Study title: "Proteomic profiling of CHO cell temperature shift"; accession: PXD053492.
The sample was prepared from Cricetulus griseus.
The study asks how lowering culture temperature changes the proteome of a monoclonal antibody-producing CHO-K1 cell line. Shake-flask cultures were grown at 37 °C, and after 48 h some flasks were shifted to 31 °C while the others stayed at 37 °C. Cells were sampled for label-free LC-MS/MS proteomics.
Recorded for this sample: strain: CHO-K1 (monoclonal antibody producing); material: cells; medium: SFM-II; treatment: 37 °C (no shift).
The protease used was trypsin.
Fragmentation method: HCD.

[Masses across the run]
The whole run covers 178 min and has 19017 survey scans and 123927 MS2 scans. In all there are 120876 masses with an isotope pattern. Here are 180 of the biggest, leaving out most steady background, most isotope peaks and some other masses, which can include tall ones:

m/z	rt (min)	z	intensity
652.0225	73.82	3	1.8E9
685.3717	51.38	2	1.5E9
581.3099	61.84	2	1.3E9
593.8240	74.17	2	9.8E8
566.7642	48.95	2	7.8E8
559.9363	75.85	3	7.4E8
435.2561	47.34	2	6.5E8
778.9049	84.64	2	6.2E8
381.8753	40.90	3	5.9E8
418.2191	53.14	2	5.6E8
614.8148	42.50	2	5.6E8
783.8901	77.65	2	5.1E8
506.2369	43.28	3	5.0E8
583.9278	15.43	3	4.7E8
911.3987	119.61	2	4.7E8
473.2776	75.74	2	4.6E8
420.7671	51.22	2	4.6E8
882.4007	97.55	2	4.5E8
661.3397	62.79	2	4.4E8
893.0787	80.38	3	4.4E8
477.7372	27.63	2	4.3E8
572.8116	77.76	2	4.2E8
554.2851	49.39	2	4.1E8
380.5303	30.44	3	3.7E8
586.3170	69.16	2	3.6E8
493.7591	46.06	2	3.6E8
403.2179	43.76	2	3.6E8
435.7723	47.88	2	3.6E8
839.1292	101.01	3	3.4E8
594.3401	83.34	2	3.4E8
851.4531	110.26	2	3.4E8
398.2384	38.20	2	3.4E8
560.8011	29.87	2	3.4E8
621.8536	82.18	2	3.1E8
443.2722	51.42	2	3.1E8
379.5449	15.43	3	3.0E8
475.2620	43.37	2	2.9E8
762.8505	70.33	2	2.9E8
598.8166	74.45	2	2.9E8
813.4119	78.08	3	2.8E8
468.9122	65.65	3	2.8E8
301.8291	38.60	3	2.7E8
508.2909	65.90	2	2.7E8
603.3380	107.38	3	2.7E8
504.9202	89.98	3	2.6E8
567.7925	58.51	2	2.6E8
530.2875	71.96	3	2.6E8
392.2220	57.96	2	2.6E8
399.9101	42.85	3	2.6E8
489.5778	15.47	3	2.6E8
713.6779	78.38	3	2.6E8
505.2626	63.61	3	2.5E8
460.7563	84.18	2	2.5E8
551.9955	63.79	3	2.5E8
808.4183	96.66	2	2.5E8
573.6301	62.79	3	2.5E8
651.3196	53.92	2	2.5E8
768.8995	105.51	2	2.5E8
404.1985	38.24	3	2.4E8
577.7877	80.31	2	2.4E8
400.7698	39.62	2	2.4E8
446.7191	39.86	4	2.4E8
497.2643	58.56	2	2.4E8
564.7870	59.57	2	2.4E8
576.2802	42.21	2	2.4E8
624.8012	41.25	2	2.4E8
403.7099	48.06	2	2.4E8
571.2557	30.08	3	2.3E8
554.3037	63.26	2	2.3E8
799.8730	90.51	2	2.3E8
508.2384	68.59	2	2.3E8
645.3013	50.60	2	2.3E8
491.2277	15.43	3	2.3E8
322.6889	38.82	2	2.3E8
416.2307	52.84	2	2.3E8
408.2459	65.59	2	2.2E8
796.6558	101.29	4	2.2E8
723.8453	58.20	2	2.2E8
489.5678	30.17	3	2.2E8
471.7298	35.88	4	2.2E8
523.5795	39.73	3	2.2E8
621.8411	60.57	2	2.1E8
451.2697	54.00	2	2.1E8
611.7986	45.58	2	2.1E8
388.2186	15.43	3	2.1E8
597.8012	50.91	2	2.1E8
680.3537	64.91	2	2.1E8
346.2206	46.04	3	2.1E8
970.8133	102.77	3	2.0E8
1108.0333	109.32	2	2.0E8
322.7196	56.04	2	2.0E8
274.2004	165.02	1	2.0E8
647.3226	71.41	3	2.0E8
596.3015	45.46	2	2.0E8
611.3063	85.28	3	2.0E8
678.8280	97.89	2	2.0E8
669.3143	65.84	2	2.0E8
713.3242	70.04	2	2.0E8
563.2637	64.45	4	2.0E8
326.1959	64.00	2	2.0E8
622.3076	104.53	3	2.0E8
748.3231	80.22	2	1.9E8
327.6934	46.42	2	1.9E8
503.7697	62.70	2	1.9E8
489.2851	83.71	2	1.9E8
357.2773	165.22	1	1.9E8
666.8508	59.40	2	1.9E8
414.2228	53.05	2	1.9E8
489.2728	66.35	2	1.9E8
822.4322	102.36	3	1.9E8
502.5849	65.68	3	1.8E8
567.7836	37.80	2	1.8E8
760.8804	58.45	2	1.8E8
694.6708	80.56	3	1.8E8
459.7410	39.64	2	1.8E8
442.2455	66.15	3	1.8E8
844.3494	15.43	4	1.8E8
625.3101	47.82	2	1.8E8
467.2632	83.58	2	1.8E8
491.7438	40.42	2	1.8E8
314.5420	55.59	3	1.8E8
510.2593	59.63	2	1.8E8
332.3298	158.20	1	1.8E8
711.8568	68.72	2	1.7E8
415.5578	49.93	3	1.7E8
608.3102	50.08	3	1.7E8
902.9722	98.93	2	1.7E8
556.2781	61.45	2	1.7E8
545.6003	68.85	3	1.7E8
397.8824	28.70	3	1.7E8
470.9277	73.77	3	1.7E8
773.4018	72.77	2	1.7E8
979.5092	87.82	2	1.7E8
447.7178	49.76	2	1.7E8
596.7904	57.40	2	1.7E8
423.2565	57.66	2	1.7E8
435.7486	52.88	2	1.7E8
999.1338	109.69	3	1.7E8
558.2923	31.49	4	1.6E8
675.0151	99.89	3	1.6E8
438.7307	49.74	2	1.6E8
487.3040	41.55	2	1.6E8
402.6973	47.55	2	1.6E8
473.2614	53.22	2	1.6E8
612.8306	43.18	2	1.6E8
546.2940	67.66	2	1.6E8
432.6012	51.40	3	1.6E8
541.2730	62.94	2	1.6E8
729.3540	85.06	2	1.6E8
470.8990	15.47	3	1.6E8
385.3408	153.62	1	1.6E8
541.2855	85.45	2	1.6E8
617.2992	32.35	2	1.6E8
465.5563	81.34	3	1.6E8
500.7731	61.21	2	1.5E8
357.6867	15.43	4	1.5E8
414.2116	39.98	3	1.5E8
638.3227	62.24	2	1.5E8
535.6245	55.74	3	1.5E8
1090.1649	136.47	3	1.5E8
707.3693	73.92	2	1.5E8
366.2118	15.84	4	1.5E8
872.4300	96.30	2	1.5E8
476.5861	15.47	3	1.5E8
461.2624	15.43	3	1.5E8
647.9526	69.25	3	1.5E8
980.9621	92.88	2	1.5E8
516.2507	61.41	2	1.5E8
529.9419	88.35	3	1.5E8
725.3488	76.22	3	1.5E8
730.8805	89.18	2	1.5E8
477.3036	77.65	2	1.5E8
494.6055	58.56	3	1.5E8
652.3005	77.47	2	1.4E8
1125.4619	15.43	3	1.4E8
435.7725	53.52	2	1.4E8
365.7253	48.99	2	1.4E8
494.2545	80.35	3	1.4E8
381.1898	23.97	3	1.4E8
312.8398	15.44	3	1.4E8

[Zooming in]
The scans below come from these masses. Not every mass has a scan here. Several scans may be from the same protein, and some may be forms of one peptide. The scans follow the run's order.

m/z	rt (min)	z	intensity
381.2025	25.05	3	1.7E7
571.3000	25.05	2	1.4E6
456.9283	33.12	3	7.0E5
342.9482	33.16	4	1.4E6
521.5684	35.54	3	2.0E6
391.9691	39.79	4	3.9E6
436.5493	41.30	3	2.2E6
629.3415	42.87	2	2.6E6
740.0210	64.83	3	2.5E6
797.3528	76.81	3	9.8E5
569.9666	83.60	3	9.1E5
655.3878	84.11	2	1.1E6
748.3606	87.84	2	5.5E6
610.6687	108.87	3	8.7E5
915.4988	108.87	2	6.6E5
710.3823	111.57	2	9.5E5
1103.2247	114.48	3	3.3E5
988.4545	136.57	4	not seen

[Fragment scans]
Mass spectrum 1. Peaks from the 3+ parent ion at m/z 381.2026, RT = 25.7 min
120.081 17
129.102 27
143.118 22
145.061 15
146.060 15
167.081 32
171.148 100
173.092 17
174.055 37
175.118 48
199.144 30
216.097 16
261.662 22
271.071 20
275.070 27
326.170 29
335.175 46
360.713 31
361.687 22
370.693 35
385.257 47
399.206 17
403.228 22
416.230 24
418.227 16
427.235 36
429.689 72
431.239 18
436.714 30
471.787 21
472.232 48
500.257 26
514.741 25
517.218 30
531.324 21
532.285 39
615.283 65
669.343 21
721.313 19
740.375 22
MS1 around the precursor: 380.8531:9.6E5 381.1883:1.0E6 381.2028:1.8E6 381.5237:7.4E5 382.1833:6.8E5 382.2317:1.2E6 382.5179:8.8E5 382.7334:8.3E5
Candidates:
1. VVAGSLDTHSR, 99%
Matched peaks:
- 171.148: a2
- 175.118: y1
- 199.144: b2
- 216.097: int AGS
- 399.206: y3
- 436.714: y8(2+)
- 472.232: y9(2+)
- 500.257: y4
- 615.283: y5

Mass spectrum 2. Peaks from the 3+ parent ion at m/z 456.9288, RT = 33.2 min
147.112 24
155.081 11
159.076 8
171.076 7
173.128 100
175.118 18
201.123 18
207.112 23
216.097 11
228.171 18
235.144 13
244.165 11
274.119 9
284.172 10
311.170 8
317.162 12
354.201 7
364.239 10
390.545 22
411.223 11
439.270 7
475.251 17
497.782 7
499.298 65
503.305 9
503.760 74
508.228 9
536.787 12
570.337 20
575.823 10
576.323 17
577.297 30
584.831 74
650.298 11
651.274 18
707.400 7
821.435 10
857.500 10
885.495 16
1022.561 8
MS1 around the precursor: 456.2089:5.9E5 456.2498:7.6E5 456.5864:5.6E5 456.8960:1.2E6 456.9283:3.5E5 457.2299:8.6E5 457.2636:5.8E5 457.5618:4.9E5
Candidates:
1. TVYQVRPQLHK, 99%
Matched peaks:
- 147.112: y1
- 173.128: a2
- 201.123: b2
- 284.172: y2
- 439.270: y7(2+)
- 503.305: y8(2+)
- 576.323: y9-17(2+)
- 584.831: y9(2+)

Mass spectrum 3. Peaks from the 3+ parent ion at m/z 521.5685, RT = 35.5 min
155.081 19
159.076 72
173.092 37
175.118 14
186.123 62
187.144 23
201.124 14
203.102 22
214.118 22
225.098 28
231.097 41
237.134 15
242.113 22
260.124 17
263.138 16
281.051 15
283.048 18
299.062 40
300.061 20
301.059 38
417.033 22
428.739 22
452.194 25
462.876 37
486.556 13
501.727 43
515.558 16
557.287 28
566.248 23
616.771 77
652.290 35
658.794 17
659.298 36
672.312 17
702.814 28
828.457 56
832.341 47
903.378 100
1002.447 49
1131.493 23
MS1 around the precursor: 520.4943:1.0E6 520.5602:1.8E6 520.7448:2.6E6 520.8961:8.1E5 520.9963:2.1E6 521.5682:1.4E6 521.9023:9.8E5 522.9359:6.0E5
Candidates:
1. SATATEVAC[+57.0215]DHC[+57.0215]LK, 99%
Matched peaks:
- 155.081: int AT-18
- 159.076: b2
- 173.092: int AT
- 203.102: int TE-28
- 231.097: int TE
- 242.113: b3-18
- 260.124: b3
- 452.194: y7(2+)
- 501.727: y8(2+)
- 557.287: y4
- 566.248: y9(2+)
- 616.771: y10(2+)
- 652.290: y11(2+)
- 672.312: y5
- 702.814: y12(2+)
- 832.341: y6
- 903.378: y7
- 1002.447: y8
- 1131.493: y9

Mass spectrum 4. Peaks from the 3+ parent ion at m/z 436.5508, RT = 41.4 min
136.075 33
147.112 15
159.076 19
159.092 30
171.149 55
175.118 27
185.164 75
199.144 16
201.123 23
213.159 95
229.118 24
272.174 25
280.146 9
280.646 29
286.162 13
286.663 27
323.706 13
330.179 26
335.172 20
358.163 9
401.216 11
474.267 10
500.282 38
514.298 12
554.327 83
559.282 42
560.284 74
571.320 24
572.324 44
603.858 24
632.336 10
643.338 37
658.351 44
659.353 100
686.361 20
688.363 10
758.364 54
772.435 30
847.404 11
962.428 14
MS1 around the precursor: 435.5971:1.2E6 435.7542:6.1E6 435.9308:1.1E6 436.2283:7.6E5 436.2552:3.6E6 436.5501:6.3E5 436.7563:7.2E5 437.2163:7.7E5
Candidates:
1. VVFDYNTAHNK, 90%
Matched peaks:
- 136.075: immonium Y
- 147.112: y1
- 171.149: a2
- 199.144: b2
- 847.404: y7
- 962.428: y8

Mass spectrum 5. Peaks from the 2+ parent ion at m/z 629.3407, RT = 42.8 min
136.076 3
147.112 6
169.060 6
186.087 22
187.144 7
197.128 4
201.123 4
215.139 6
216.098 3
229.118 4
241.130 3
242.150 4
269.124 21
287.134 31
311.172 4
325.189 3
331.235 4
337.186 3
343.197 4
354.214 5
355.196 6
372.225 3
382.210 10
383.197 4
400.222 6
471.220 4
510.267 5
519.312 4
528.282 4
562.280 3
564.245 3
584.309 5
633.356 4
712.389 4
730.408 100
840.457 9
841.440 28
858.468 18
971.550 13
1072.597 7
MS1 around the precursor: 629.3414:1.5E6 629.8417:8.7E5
Candidates:
1. ANTLQPNSTALK, 99%
Matched peaks:
- 147.112: y1
- 169.060: b2-17
- 186.087: b2
- 187.144: int TL-28
- 197.128: int TL-18
- 215.139: int TL
- 216.098: int NT
- 242.150: int LQ
- 269.124: b3-18
- 287.134: b3
- 325.189: int TLQ-18
- 331.235: y3
- 343.197: int TLQ
- 372.225: a4
- 382.210: b4-18
- 400.222: b4
- 471.220: int PNSTA
- 510.267: b5-18
- 519.312: y5
- 528.282: b5
- 633.356: y6
- 730.408: y7
- 840.457: y8-18
- 841.440: y8-17
- 858.468: y8
- 971.550: y9
- 1072.597: y10

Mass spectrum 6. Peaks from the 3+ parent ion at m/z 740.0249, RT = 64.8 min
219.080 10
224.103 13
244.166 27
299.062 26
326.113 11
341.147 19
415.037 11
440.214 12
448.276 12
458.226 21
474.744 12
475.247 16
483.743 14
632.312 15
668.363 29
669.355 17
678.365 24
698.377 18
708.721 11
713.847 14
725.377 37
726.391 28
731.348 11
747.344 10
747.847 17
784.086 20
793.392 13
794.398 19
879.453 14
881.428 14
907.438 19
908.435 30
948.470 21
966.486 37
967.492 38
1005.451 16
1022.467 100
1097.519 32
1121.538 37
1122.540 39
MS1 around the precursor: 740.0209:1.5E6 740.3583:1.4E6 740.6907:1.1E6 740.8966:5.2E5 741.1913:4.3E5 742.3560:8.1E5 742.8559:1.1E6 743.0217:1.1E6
Candidates:
1. KAEEPLGPGSMVDNDTESTLK, 90%
Matched peaks:
- 219.080: int SM
- 440.214: b4-18
- 448.276: y4
- 458.226: b4
- 474.744: b10-18(2+)
- 483.743: b10(2+)
- 668.363: b6
- 678.365: y6
- 725.377: b7
- 747.344: y14(2+)
- 747.847: y14(2+)+i
- 793.392: y7
- 879.453: b9
- 907.438: y8
- 948.470: b10-18
- 966.486: b10
- 967.492: b10+i
- 1005.451: y9-17
- 1022.467: y9
- 1097.519: b11
- 1121.538: y10
- 1122.540: y10+i

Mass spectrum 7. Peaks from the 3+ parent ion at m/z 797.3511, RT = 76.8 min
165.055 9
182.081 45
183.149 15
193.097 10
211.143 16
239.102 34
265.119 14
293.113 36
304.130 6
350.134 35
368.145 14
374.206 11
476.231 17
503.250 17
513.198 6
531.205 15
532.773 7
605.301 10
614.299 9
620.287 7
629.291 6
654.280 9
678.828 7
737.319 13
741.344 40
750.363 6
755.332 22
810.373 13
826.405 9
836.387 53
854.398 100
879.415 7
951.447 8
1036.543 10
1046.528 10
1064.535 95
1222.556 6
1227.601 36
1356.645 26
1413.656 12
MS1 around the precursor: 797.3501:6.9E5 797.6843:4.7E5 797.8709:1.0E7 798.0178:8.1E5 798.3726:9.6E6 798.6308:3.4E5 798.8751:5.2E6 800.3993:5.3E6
Candidates:
1. ADHNESVANMVEDVESSGPTSSK, 60%
Matched peaks:
- 750.363: y8
- 810.373: y16-18(2+)
- 879.415: y9
- 1222.556: y12

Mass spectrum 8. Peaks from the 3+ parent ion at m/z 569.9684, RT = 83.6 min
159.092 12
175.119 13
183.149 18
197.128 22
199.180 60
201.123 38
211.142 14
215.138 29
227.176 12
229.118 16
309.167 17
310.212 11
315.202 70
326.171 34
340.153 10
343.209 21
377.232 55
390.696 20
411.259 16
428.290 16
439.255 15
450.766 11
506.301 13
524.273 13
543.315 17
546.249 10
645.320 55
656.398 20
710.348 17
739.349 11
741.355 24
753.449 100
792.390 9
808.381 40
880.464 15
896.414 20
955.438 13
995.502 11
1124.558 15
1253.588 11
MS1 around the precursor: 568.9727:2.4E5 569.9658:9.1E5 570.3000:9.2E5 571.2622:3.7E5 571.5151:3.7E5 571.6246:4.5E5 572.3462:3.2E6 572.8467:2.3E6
Candidates:
1. TSDKNVYFPLDIPAK, 99%
Matched peaks:
- 183.149: int PL-28
- 201.123: y2-17
- 211.142: int PL
- 229.118: int LD
- 315.202: y3
- 326.171: int PLD
- 377.232: y7(2+)
- 411.259: y4-17
- 428.290: y4
- 439.255: int PLDI
- 450.766: y8(2+)
- 543.315: y5
- 546.249: b5
- 645.320: b6
- 656.398: y6
- 753.449: y7
- 808.381: b7
- 955.438: b8

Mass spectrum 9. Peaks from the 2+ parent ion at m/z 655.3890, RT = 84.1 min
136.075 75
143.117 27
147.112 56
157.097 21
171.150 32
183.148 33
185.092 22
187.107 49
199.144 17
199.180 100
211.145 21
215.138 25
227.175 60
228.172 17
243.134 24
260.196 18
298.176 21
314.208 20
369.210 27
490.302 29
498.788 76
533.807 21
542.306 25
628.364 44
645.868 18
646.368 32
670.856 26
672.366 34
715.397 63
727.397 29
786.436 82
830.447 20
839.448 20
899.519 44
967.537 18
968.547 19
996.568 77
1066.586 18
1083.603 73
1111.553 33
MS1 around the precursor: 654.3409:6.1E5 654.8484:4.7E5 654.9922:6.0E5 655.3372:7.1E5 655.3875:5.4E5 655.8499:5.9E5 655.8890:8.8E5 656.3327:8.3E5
Candidates:
1. LISPLASPVDAVK, 99%
Matched peaks:
- 147.112: y1
- 157.097: int SP-28
- 183.148: int PL-28
- 185.092: int SP
- 199.180: a2
- 211.145: int PL
- 227.175: b2
- 228.172: y2-18
- 298.176: int ISP
- 314.208: b3
- 369.210: int SPLA
- 498.788: y10(2+)
- 542.306: y11(2+)
- 628.364: y6
- 715.397: y7
- 786.436: y8
- 899.519: y9
- 996.568: y10
- 1066.586: y11-17
- 1083.603: y11

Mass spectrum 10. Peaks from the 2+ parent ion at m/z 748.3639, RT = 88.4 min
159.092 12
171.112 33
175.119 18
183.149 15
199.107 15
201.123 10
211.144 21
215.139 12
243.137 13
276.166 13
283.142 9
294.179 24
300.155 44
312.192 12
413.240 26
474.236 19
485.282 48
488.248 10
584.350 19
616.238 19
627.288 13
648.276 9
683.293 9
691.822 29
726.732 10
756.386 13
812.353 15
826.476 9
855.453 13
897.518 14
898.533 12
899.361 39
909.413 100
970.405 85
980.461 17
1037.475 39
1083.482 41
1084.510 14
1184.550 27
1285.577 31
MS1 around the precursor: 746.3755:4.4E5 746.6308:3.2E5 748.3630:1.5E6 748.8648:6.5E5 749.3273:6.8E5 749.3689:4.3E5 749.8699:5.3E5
Candidates:
1. LPTFGAPGQSMDFK, 99%
Matched peaks:
- 183.149: a2
- 211.144: b2
- 283.142: int PGQ
- 294.179: y2
- 312.192: b3
- 474.236: int PTFGA
- 616.238: int PGQSMD
- 627.288: y5
- 691.822: y13(2+)
- 812.353: y7
- 909.413: y8
- 980.461: y9
- 1037.475: y10
- 1184.550: y11
- 1285.577: y12

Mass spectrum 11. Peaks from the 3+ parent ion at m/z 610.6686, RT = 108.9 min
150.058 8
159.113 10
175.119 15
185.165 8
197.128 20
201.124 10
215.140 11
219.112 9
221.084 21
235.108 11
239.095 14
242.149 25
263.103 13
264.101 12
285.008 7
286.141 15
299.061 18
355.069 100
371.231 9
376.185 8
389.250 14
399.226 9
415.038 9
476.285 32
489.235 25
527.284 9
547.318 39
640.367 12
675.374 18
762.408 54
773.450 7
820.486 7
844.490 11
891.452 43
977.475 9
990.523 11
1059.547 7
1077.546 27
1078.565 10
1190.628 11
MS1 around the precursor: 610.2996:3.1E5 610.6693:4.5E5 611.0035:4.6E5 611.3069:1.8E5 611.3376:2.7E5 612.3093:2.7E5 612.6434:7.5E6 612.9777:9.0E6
Candidates:
1. AAVLDGILSVESQASTIR, 99%
Matched peaks:
- 175.119: y1
- 197.128: int TI-18
- 201.124: int LS
- 215.140: int TI
- 242.149: b3
- 286.141: int LDG
- 371.231: int GILS
- 389.250: y3
- 399.226: int AVLD
- 476.285: y4
- 527.284: b6
- 547.318: y5
- 640.367: b7
- 675.374: y6
- 762.408: y7
- 891.452: y8
- 990.523: y9
- 1059.547: y10-18
- 1077.546: y10
- 1190.628: y11

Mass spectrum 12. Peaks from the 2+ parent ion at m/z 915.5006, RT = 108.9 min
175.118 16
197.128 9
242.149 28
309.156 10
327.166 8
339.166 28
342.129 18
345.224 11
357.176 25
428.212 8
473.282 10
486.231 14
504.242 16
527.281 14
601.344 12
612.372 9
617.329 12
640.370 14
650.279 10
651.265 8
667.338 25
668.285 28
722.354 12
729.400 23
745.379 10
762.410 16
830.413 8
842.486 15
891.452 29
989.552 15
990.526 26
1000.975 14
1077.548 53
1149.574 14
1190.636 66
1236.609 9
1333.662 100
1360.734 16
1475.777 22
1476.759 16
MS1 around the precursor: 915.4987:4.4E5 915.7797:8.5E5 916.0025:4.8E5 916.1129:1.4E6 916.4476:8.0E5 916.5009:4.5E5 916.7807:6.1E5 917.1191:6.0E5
The same neutral mass as scan 11, at another charge and at about the same time. Recurring here: scan 11's b6, b7, y1, y7, y8, y9, y10 and y11.
Candidates:
1. AAVLDGILSVESQASTIR, 99%
Matched peaks:
- 175.118: y1
- 242.149: b3
- 527.281: b6
- 612.372: a7
- 640.370: b7
- 745.379: y7-17
- 762.410: y7
- 891.452: y8
- 990.526: y9
- 1077.548: y10
- 1190.636: y11
- 1360.734: y13
- 1475.777: y14

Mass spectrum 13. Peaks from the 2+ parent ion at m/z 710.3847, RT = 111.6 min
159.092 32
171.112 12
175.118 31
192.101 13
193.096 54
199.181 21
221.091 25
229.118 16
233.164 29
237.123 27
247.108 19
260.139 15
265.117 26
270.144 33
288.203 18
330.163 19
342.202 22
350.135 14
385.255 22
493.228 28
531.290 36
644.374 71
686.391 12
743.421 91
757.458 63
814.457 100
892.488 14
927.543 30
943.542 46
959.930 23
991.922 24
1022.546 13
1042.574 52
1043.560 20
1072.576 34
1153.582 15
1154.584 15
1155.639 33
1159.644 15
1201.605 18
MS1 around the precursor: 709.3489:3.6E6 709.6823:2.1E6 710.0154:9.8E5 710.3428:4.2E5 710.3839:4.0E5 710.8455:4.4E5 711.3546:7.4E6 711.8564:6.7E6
Candidates:
1. YTLDLAGGMLPLR, 99%
Matched peaks:
- 175.118: y1
- 229.118: int LD
- 237.123: a2
- 247.108: b2-18
- 265.117: b2
- 288.203: y2
- 330.163: int TLD
- 342.202: int LDL
- 385.255: y3
- 493.228: b4
- 743.421: y7
- 814.457: y8
- 927.543: y9
- 1042.574: y10
Another precursor seems to contribute: GYEEWLLNEIR, charge 2, m/z 711.35; its peaks: b2 221.091, b3 350.135, y4 531.290, y5 644.374, y6 757.458, y8 1072.576

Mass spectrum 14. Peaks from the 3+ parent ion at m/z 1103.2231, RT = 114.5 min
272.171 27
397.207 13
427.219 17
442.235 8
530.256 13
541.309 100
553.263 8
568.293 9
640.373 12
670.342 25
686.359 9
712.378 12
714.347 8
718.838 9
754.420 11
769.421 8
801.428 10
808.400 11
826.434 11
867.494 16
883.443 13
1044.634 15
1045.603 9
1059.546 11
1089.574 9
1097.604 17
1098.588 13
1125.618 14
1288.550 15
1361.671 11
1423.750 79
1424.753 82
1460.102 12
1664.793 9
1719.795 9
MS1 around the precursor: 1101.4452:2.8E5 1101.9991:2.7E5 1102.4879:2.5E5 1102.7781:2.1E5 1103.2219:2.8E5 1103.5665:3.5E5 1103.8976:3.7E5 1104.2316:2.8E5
Candidates:
1. EVSVSSVIEEPTLDSAQLPTQTELNVPATPR, 90%
Matched peaks:
- 272.171: y2
- 397.207: b4-18
- 427.219: int PTLD
- 541.309: y5
- 640.373: y6
- 670.342: b7-18
- 712.378: y13(2+)
- 754.420: y7
- 801.428: b8
- 867.494: y8
- 1097.604: y10
- 1423.750: y13
- 1424.753: y13+i

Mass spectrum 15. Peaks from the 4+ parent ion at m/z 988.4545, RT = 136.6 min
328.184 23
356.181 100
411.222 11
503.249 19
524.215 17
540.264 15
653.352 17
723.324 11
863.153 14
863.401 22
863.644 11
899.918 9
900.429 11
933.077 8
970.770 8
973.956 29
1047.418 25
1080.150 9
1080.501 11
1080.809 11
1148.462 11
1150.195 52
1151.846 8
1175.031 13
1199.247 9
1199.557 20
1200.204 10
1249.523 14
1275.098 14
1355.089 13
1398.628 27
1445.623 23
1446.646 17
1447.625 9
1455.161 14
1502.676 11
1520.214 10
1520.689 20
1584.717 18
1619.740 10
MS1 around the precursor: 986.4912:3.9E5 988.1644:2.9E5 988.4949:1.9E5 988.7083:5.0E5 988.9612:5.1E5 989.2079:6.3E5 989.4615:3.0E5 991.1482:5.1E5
Candidates:
1. [+42.0106]-AELFPLAEELSC[+57.0215]SIC[+57.0215]LEPFKEPVTTPC[+57.0215]GHNFC[+57.0215]R, 90%
Matched peaks:
- 328.184: a3
- 356.181: b3
- 411.222: int PLAE
- 503.249: b4
- 524.215: y8(2+)
- 540.264: int PLAEE
- 653.352: int PLAEEL
- 723.324: y12(2+)
- 973.956: y16(2+)
- 1047.418: y8
- 1080.150: y27(3+)
- 1148.462: y9
- 1150.195: y29(3+)
- 1175.031: y19(2+)
- 1249.523: y10
- 1275.098: y21(2+)
- 1355.089: y22(2+)
- 1398.628: y23(2+)
- 1445.623: y12
- 1446.646: y24-17(2+)
- 1455.161: y24(2+)
- 1619.740: y27(2+)

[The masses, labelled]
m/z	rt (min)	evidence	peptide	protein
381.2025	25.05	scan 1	VVAGSLDTHSR	Ahctf1
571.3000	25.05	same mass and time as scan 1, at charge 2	VVAGSLDTHSR	Ahctf1
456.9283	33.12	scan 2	TVYQVRPQLHK	Trim25
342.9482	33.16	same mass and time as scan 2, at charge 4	TVYQVRPQLHK	Trim25
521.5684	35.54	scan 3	SATATEVAC[+57.0215]DHC[+57.0215]LK	Trim25
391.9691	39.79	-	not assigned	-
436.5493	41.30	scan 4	VVFDYNTAHNK	Trim25
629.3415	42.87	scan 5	ANTLQPNSTALK	Trim25
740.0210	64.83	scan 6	KAEEPLGPGSMVDNDTESTLK	Trim25
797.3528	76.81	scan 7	ADHNESVANMVEDVESSGPTSSK (uncertain)	Ahctf1, if the peptide is right
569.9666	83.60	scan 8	TSDKNVYFPLDIPAK	Ahctf1
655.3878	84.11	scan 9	LISPLASPVDAVK	Ahctf1
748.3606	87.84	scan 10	LPTFGAPGQSMDFK	Trim25
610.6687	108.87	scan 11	AAVLDGILSVESQASTIR	Ahctf1
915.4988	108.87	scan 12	AAVLDGILSVESQASTIR	Ahctf1
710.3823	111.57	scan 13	YTLDLAGGMLPLR	Ahctf1
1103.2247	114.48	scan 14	EVSVSSVIEEPTLDSAQLPTQTELNVPATPR	Ahctf1
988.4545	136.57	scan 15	[+42.0106]-AELFPLAEELSC[+57.0215]SIC[+57.0215]LEPFKEPVTTPC[+57.0215]GHNFC[+57.0215]R	Trim25

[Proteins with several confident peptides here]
- Scans 1, 8, 9, 11, 12, 13 and 14: 6 peptides of AT hook containing transcription factor 1 (Ahctf1, A0A8C2MCJ9). These scans cover residues 331-343, 1279-1293, 1298-1308, 1432-1449, 1925-1955 and 2194-2206 of its 2241 residues. Scan 7 may belong here too.
- Scans 2, 3, 4, 5, 6, 10 and 15: 7 peptides of E3 ubiquitin/ISG15 ligase TRIM25 (Trim25, A0A8C2M594). These scans cover residues 2-34, 55-65, 95-108, 355-375, 407-420, 430-441 and 463-473 of its 635 residues.